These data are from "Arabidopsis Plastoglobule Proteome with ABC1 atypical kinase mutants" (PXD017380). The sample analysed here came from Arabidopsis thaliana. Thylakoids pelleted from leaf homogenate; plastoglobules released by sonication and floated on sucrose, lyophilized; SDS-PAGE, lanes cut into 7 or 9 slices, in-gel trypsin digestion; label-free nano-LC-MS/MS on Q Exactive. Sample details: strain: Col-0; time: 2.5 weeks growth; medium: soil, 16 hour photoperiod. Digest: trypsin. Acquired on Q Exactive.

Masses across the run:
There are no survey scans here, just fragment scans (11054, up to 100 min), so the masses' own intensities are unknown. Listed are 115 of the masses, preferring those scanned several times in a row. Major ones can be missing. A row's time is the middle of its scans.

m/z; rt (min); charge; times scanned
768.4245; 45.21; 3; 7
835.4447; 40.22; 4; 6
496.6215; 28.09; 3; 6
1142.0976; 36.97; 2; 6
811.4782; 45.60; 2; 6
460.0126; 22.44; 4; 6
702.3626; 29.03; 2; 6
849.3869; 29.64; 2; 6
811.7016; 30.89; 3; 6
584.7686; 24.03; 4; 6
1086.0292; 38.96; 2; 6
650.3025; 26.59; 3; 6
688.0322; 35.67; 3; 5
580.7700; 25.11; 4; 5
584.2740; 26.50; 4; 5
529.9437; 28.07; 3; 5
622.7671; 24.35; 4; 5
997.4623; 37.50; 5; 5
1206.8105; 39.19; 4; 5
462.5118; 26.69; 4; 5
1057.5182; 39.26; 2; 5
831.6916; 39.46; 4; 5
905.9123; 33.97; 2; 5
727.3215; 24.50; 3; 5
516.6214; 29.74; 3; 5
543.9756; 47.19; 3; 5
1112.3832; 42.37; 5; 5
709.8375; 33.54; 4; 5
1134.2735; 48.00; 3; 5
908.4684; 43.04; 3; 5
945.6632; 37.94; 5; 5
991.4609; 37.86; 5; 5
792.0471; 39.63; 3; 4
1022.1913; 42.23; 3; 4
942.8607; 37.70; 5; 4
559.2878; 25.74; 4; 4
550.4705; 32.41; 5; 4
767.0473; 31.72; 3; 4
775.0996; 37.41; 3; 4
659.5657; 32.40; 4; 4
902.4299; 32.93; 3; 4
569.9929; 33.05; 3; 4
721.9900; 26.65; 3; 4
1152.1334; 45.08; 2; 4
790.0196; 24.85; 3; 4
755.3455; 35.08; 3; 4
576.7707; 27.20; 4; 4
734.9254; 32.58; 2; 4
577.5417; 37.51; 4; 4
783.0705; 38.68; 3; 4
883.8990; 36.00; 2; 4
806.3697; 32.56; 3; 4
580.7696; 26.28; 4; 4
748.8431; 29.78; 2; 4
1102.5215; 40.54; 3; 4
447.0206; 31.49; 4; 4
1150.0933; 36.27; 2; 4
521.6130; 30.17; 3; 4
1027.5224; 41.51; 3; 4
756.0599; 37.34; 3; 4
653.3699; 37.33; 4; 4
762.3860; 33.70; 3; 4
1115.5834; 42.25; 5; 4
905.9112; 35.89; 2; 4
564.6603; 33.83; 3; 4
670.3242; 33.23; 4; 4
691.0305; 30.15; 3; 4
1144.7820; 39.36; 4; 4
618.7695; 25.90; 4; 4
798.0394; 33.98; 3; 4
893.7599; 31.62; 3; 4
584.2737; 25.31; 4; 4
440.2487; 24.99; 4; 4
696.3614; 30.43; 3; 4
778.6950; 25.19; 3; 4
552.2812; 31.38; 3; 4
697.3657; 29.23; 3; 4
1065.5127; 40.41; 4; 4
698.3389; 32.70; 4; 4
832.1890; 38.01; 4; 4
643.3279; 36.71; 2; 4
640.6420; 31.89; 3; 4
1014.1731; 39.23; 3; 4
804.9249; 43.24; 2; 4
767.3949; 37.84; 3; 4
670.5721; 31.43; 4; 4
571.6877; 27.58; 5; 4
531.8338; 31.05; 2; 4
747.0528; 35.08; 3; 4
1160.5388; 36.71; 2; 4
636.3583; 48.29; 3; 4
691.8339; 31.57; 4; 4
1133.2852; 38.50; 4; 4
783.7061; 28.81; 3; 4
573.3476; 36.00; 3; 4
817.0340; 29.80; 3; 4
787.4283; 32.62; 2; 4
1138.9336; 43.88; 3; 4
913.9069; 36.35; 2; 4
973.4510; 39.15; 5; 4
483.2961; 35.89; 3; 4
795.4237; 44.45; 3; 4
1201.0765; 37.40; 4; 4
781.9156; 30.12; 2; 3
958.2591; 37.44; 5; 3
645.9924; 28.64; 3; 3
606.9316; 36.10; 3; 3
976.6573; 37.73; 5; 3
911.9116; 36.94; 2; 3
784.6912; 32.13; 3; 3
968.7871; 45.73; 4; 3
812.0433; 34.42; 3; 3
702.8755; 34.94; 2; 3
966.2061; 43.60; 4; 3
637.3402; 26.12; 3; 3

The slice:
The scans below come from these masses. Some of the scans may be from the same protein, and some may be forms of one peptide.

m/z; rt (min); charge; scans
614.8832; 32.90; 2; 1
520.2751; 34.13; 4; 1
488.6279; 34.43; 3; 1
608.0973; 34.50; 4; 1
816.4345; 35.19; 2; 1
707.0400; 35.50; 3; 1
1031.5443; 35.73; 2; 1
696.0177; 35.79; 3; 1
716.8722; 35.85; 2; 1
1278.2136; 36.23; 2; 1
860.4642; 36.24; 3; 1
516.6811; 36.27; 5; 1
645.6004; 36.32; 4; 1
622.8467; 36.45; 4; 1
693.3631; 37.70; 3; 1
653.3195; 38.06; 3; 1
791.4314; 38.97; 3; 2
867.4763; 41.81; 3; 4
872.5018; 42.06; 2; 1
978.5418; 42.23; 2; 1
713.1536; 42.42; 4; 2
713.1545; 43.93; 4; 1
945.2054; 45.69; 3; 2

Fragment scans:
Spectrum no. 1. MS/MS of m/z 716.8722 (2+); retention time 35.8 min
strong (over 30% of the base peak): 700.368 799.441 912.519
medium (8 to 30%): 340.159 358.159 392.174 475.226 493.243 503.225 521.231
Peptide matches:
* ELDYLVGAVS[Formyl]NPK [0.35]
Annotated peaks: b3-18 340.159, b3 358.159, b4-18 503.225, b4 521.231, y7 700.368, y8 799.441, y9 912.519

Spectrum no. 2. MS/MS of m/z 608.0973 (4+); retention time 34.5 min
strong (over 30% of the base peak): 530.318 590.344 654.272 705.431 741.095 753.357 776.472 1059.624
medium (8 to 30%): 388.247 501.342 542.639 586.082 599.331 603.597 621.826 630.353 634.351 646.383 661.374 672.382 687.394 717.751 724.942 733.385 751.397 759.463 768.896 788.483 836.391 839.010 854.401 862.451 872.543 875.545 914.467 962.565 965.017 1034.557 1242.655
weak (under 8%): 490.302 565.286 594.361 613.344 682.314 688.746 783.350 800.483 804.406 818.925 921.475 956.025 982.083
Peptide matches:
* AHASTEGVTKFLKPSVAGFLLQK [0.99]
Annotated peaks: int. TKFL 490.302, y4 501.342, y10(2+) 530.318, b11(2+) 565.286, y11(2+) 594.361, parent-18(4+) 603.597, b12(2+) 621.826, b7 654.272, y6 705.431, y21(3+) 741.095, b8 753.357, y7 776.472, y14(2+) 788.483, b16-17(2+) 818.925, b9-18 836.391, y15(2+) 839.010, b9 854.401, y8 875.545, b19-18(2+) 956.025, y9 962.565, b19(2+) 965.017, y10 1059.624, b12 1242.655

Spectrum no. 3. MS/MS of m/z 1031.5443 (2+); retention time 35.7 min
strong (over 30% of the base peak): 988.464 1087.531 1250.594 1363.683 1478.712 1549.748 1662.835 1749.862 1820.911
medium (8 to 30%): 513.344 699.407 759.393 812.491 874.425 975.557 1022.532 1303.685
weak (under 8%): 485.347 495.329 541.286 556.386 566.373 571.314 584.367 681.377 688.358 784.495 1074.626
Peptide matches:
* KLASLADLYVNDAFGTAHR [0.99]
Annotated peaks: a5 485.347, b5-18 495.329, b5 513.344, y5 541.286, b6-18 566.373, y6 688.358, b7 699.407, y7 759.393, a8 784.495, b8 812.491, y8 874.425, b9 975.557, y9 988.464, parent-18(2+) 1022.532, b10 1074.626, y10 1087.531, y11 1250.594, b12 1303.685, y12 1363.683, y13 1478.712, y14 1549.748, y15 1662.835, y16 1749.862, y17 1820.911

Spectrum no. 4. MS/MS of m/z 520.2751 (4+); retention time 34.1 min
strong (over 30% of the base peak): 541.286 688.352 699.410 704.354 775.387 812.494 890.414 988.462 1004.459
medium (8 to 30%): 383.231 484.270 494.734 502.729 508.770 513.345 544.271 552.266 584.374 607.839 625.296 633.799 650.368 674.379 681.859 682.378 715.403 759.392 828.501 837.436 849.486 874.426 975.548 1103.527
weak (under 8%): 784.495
Peptide matches: no peptide assigned

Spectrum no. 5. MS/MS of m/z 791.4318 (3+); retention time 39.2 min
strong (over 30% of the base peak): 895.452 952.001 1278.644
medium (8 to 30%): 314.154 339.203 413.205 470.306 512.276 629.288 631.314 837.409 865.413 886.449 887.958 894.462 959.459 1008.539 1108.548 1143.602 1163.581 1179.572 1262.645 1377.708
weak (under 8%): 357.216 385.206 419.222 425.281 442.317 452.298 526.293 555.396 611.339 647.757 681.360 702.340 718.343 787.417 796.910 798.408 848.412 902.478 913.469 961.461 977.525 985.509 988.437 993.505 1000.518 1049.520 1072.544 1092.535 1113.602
Peptide matches:
* GVSLLLPTDVVVADKFAP[Oxidation]DANSK [0.60]
Annotated peaks: b4-18 339.203, b4 357.216, int. PTDV 413.205, y4 419.222, int. LLPT 425.281, b5-18 452.298, b5 470.306, int. PTDVV 512.276, y6-18 629.288, y12-17(2+) 631.314, y7 718.343, y8 865.413, y17-18(2+) 886.449, y17(2+) 895.452, y18(2+) 952.001, b19(2+) 977.525, y9 993.505, y19(2+) 1008.539, y10 1108.548, b22(2+) 1113.602, y11 1179.572, y12 1278.644, y13 1377.708

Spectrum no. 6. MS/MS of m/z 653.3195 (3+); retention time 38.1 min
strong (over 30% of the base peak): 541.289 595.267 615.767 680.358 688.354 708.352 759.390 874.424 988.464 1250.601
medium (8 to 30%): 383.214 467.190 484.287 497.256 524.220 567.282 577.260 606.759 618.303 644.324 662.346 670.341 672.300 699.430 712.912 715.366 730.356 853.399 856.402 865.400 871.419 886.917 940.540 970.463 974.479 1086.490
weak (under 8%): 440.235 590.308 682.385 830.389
Relative to scan 3, this peptide measures about 104.14 Da lighter. Shared peaks include that scan's y5, y6, y7, y8, y9 and y11. Moved by the same mass: that scan's b7 to 595.267 (b6 here), b8 to 708.352 (b7 here), b9 to 871.419 (b8 here).
Peptide matches:
* LASLADLYVNDAFGTAHR + an aluminium ion in place of three protons (+23.958 Da) (site open) [0.90]
Annotated peaks: y3 383.214, y5 541.289, b6-18 577.260, b6 595.267, y6-18 670.341, a7 680.358, y6 688.354, b7 708.352, y7 759.390, b8-18 853.399, y8-18 856.402, b8 871.419, y8 874.424, b9 970.463, y9 988.464, y11 1250.601

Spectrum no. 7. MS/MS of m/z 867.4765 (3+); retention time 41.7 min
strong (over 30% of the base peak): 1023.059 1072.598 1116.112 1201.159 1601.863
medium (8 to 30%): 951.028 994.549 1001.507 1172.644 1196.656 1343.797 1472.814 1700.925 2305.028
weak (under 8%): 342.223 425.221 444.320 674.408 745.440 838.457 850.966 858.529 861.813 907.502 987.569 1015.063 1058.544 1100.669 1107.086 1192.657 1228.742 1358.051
Peptide matches:
* AQGLSVGSSLVEEDKLELATELLAK [0.99]
Annotated peaks: y4 444.320, y6 674.408, y7 745.440, y15(2+) 850.966, y8 858.529, parent-17(3+) 861.813, y16(2+) 907.502, y17(2+) 951.028, y9 987.569, y18(2+) 994.549, y19(2+) 1023.059, y20(2+) 1072.598, y10 1100.669, y21-18(2+) 1107.086, y21(2+) 1116.112, y22(2+) 1172.644, y23-17(2+) 1192.657, y23(2+) 1201.159, y11 1228.742, y12 1343.797, y13 1472.814, y14 1601.863, y15 1700.925

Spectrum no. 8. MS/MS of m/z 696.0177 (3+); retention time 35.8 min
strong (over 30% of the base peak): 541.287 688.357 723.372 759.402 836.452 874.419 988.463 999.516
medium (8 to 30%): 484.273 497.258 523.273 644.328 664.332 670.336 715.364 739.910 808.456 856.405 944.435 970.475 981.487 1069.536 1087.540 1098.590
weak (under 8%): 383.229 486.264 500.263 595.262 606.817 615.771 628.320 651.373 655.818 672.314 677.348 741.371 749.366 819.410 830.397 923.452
Peptide matches:
* KLASLADLYVNDAFGTAHR with an aluminium ion in place of three protons (+23.958 Da) (unlocalised) [0.40]
Annotated peaks: b4-17 383.229, y4 484.273, b9(2+) 500.263, y5-18 523.273, y5 541.287, b11(2+) 606.817, b12-17(2+) 655.818, b12(2+) 664.332, y6 688.357, b7 723.372, y7 759.402, a8 808.456, b8 836.452, y8-18 856.405, y8 874.419, y18-18(2+) 970.475, y9 988.463, b9 999.516, y10-18 1069.536, y10 1087.540, b10 1098.590

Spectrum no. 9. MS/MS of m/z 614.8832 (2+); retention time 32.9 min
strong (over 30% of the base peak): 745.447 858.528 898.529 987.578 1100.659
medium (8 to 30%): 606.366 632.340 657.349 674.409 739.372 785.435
Relative to scan 7, the neutral mass is about 1371.66 Da lighter. The peaks in common include scan 7's y6, y7, y8, y9 and y10.
Peptide matches:
* KLELATELLAK [0.99]
Annotated peaks: parent-17(2+) 606.366, y6 674.409, y7 745.447, b7 785.435, y8 858.528, b8 898.529, y9 987.578, y10 1100.659

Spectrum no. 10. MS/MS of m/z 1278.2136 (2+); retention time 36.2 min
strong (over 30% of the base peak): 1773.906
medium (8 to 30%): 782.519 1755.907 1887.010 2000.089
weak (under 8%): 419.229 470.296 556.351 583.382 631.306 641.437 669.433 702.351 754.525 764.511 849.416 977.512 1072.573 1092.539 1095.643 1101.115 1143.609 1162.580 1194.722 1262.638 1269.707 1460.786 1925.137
Peptide matches:
* AKGVSLLLPTDVVVADKFAPDANSK [0.99]
Annotated peaks: y4 419.229, b6 556.351, y6 631.306, a7 641.437, b7 669.433, y7 702.351, a8 754.525, b8-18 764.511, b8 782.519, y8 849.416, y9 977.512, y10 1092.539, b11 1095.643, b12 1194.722, y12 1262.638, parent-17(2+) 1269.707, y14 1460.786, y17-18 1755.907, y17 1773.906, y18 1887.010, b19 1925.137, y19 2000.089

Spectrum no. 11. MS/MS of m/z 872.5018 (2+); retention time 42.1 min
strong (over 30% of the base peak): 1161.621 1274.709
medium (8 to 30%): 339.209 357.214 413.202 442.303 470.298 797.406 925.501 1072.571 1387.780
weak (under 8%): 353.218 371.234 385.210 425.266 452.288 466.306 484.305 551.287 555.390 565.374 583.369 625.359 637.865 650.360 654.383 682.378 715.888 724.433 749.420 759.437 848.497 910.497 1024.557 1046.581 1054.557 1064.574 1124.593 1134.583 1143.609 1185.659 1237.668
Peptide matches:
* GVSLLLPTDVVVADKFA [0.99]
Annotated peaks: b4-18 339.209, b4 357.214, int. VVAD 385.210, a5 442.303, b5-18 452.288, b5 470.298, y5 551.287, b6-18 565.374, y12(2+) 637.865, y6 650.360, y7 749.420, y8 848.497, y10 1064.574, y11-18 1143.609, y11 1161.621, y12 1274.709, y13 1387.780

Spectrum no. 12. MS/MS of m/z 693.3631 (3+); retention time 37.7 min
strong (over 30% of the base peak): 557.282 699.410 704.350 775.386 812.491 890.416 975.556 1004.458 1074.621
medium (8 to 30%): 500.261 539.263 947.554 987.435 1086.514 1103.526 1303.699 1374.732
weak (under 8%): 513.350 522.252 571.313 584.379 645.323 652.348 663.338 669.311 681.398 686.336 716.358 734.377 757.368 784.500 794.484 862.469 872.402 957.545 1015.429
Relative to scan 3, this peptide measures about 15.99 Da heavier. Shared peaks include that scan's b7, b8, b9, b10 and b12. Shifted by that mass: scan 3's y5 to 557.282, y6 to 704.350, y7 to 775.386, y8 to 890.416, y9 to 1004.458.
Peptide matches:
* KLASLADLYVNDAFGTAH[Oxidation]R [0.70]
Annotated peaks: y4 500.261, y5 557.282, b6 584.379, b12(2+) 652.348, b7-18 681.398, y6-18 686.336, b7 699.410, y6 704.350, y7 775.386, a8 784.500, b8-18 794.484, b8 812.491, y8-18 872.402, y8 890.416, a9 947.554, b9-18 957.545, b9 975.556, y9-17 987.435, y9 1004.458, b10 1074.621, y10 1103.526, b12 1303.699, b13 1374.732

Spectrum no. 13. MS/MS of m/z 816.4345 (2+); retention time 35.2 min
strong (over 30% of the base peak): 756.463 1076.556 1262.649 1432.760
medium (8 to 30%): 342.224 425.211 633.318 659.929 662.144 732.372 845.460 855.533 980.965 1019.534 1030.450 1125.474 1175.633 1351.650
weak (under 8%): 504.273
Compared with scan 7, the neutral mass is about 968.55 Da lighter. Moved by the same mass: that scan's y13 to 504.273 (y4 here), y14 to 633.318 (y5 here), y15 to 732.372 (y6 here).
Peptide matches:
* AQGLSVGSSLVEEDKL [0.99]
Annotated peaks: y4 504.273, y5 633.318, y6 732.372, y7 845.460, y9 1019.534, y10 1076.556, y11 1175.633, y12 1262.649, y14 1432.760

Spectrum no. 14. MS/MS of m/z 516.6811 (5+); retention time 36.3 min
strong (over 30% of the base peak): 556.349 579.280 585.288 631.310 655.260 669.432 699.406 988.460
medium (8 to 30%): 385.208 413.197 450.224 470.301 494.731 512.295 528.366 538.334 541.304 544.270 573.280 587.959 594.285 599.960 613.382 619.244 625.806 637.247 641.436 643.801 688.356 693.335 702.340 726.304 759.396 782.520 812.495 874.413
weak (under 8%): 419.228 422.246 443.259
Peptide matches:
* AKGVSLLLPTDVVVADKFAPDANSK with an aluminium ion in place of three protons (+23.958 Da); the site is not settled [0.40]
Annotated peaks: int. VVAD 385.208, y4 419.228, b5 443.259, b6-18 538.334, b6 556.349, y17(3+) 599.960, y6-18 637.247, a7 641.436, y12(2+) 643.801, y6 655.260, b7 669.432, y13(2+) 693.335, y7 726.304, b8 782.520

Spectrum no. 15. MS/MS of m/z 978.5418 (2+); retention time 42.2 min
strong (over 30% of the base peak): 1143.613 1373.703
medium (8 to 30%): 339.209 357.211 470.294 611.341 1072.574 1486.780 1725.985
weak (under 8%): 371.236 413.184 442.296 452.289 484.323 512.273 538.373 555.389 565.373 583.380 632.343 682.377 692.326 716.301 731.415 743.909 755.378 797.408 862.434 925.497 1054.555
Relative to scan 11, the neutral mass is about 212.08 Da heavier. Shared peaks include that scan's b4 and b5. Moved by the same mass: scan 11's y6 to 862.434 (y8 here), y11 to 1373.703 (y13 here), y12 to 1486.780 (y14 here).
Peptide matches:
* GVSLLLPTDVVVADKFAPD [0.90]
Annotated peaks: b4-18 339.209, b4 357.211, b5-18 452.289, b5 470.294, int. PTDVV 512.273, a6 555.389, b6-18 565.373, b6 583.380, int. PTDVVV 611.341, y6 692.326, y8 862.434, y13 1373.703, y14 1486.780, b17 1725.985

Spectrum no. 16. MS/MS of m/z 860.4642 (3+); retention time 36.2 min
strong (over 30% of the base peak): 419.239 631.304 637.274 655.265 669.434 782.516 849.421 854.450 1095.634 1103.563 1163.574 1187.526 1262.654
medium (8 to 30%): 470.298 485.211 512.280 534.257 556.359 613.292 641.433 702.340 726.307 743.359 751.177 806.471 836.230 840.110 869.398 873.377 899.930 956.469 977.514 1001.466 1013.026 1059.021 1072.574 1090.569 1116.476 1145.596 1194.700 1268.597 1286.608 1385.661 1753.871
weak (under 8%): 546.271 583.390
Relative to scan 10, the neutral mass is about 23.96 Da heavier. The peaks in common include that scan's b7, b8, b11, b12, y6, y7, y8 and y9. Moved by the same mass: scan 10's y10 to 1116.476, y12 to 1286.608.
Peptide matches:
* AKGVSLLLPTDVVVADKFAPDANSK with an aluminium ion in place of three protons (+23.958 Da) (unlocalised) [0.90]
Annotated peaks: y5 534.257, y6-18 613.292, y6 631.304, a7 641.433, b7 669.434, y7 702.340, b8 782.516, y8 849.421, parent-18(3+) 854.450, y9 977.514, b21-17(2+) 1072.574, b11 1095.634, y21-18(2+) 1103.563, y10 1116.476, y11 1187.526, b12 1194.700, y12-18 1268.597, y12 1286.608, y13 1385.661

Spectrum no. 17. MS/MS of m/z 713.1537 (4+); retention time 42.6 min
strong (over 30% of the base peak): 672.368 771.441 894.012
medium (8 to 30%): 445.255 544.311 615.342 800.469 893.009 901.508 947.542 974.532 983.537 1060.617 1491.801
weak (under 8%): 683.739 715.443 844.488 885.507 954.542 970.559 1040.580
Peptide matches: not identified

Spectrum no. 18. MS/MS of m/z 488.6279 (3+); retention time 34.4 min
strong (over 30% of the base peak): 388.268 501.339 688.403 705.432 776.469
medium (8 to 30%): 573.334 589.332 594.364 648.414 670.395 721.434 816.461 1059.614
Peptide matches: unassigned

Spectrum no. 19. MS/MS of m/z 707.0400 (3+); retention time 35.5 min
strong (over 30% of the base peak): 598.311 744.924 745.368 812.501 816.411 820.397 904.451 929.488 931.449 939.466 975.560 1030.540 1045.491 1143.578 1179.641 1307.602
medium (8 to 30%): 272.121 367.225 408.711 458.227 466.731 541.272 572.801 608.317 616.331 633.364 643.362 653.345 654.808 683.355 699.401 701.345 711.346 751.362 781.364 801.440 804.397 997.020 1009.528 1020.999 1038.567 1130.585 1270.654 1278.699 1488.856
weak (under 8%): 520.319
Against scan 3, the neutral mass is about 57.02 Da heavier. Shared peaks include that scan's b7, b8 and b9. Shifted by that mass: scan 3's y5 to 598.311, y6 to 745.368, y7 to 816.411, y8 to 931.449, y9 to 1045.491.
Peptide matches:
* KLASLADLYVNDAFGTAH[Carbamidomethyl]R [0.70]
Annotated peaks: y7(2+) 408.711, y5 598.311, b7 699.401, y6 745.368, b8 812.501, y7 816.411, y8 931.449, y17(2+) 939.466, b9 975.560, y9 1045.491, y11 1307.602

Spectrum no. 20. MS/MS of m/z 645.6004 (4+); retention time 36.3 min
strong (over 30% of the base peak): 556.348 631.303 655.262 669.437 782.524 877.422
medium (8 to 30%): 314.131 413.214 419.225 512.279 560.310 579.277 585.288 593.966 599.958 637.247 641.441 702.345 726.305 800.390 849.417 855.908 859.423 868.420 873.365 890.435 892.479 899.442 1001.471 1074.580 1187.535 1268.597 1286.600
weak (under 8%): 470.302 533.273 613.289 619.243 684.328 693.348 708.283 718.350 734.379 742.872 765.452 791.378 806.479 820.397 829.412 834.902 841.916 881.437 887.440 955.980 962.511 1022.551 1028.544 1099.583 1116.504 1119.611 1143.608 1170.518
The same neutral mass as scan 16, in a different charge state and at about the same time. A modification may sit on another residue here, which would move the fragments between the two sites. Recurring here: that scan's b7, b8, y11 and y12.
Peptide matches:
* AKGVSLLLPTDVVVADKFAPDANSK and an aluminium ion in place of three protons (+23.958 Da), position not fixed by the fragments [0.90]
Annotated peaks: y4 419.225, b6 556.348, y17(3+) 599.958, y6-18 637.247, a7 641.441, y6 655.262, b7 669.437, y13-18(2+) 684.328, y13(2+) 693.348, y7-18 708.283, y7 726.305, y14(2+) 742.872, b8 782.524, y15-18(2+) 791.378, y15(2+) 800.390, y16-18(2+) 841.916, y8 873.365, y17-18(2+) 890.435, y17(2+) 899.442, y18(2+) 955.980, y9 1001.471, y10 1116.504, y11-17 1170.518, y11 1187.535, y12-18 1268.597, y12 1286.600

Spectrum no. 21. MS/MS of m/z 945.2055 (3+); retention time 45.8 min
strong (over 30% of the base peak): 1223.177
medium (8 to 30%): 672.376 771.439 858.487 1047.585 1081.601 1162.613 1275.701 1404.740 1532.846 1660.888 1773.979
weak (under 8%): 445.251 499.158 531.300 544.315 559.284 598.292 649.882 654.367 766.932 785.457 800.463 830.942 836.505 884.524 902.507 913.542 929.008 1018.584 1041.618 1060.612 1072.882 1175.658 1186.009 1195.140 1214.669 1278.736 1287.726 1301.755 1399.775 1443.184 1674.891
Peptide matches:
* FLKPSVAGFLLQKELDYLVGAVSNPK [0.99]
Annotated peaks: y5 544.315, y7-18 654.367, y7 672.376, y14(2+) 766.932, y8 771.439, b8 800.463, y15(2+) 830.942, b15(2+) 836.505, y24(3+) 858.487, y9 884.524, y10 1047.585, b10 1060.612, b19(2+) 1081.601, y11 1162.613, y23-17(2+) 1214.669, y23(2+) 1223.177, y12 1275.701, b12 1301.755, y13 1404.740, y14 1532.846, y15 1660.888, y16 1773.979

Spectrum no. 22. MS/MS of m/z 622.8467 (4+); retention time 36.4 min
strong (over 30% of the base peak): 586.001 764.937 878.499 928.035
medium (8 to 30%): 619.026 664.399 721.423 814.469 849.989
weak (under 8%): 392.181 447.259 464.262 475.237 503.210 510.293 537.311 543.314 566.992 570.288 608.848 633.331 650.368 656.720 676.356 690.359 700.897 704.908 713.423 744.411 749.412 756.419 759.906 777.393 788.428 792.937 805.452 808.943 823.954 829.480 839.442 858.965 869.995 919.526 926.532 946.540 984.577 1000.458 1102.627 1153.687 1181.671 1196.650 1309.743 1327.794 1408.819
Peptide matches:
* ELDYLVGAVSNPKRPFAAIVGGSK [0.99]
Annotated peaks: int. LDY 392.181, y5 447.259, b4-18 503.210, y15(3+) 510.293, y16(3+) 543.314, y17(3+) 566.992, y18(3+) 586.001, y19(3+) 619.026, y20(3+) 656.720, y13(2+) 664.399, y14(2+) 721.423, y22(3+) 749.412, y15-17(2+) 756.419, y15(2+) 764.937, y16(2+) 814.469, y17(2+) 849.989, y18-17(2+) 869.995, y18(2+) 878.499, y19-17(2+) 919.526, y19(2+) 928.035, y10 946.540, y20(2+) 984.577, y13 1327.794

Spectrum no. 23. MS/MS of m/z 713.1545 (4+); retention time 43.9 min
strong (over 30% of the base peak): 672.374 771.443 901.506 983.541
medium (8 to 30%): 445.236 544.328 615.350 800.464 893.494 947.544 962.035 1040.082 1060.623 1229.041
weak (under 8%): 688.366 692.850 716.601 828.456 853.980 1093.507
Peptide matches: unknown

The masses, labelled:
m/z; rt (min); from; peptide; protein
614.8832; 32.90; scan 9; KLELATELLAK; PGK1
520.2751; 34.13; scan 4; no label; -
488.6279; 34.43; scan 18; no label; -
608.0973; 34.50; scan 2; AHASTEGVTKFLKPSVAGFLLQK; PGK1 (or a close relative)
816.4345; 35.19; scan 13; AQGLSVGSSLVEEDKL; PGK1 (or a close relative)
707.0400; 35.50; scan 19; KLASLADLYVNDAFGTAH[Carbamidomethyl]R (uncertain); PGK1 (or a close relative), if the peptide is right
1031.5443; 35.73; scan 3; KLASLADLYVNDAFGTAHR; PGK1 (or a close relative)
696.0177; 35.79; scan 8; KLASLADLYVNDAFGTAHR, carrying an aluminium ion in place of three protons (+23.958 Da) at an undetermined site (only a guess); PGK1 (or a close relative), if the peptide is right
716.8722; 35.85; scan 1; ELDYLVGAVS[Formyl]NPK (only a guess); PGK1 (or a close relative), if the peptide is right
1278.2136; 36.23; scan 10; AKGVSLLLPTDVVVADKFAPDANSK; PGK1
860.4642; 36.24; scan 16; AKGVSLLLPTDVVVADKFAPDANSK and an aluminium ion in place of three protons (+23.958 Da), position not fixed by the fragments; PGK1
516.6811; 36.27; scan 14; AKGVSLLLPTDVVVADKFAPDANSK with an aluminium ion in place of three protons (+23.958 Da); the site is not settled (only a guess); PGK1, if the peptide is right
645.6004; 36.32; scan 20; AKGVSLLLPTDVVVADKFAPDANSK with an aluminium ion in place of three protons (+23.958 Da); the site is not settled; PGK1
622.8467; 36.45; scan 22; ELDYLVGAVSNPKRPFAAIVGGSK; PGK1 (or a close relative)
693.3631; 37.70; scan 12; KLASLADLYVNDAFGTAH[Oxidation]R (uncertain); PGK1 (or a close relative), if the peptide is right
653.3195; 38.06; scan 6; LASLADLYVNDAFGTAHR with an aluminium ion in place of three protons (+23.958 Da); the site is not settled; PGK1 (or a close relative)
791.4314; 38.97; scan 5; GVSLLLPTDVVVADKFAP[Oxidation]DANSK (uncertain); PGK1, if the peptide is right
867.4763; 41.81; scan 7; AQGLSVGSSLVEEDKLELATELLAK; PGK1
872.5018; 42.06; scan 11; GVSLLLPTDVVVADKFA; PGK1
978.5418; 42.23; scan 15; GVSLLLPTDVVVADKFAPD; PGK1
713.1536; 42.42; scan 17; no label; -
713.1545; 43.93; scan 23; no label; -
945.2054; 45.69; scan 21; FLKPSVAGFLLQKELDYLVGAVSNPK; PGK1 (or a close relative)

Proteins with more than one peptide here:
- Scans 2, 3, 6, 7, 9, 10, 11, 13, 15, 16, 20, 21 and 22: 11 peptides of Phosphoglycerate kinase 1, chloroplastic (PGK1, Q9LD57). These scans cover residues 212-277, 308-332 and 335-359 of its 481 residues. 6 of the peptides could also come from a close relative. Scans 1, 5, 8, 12, 14 and 19 may belong here too.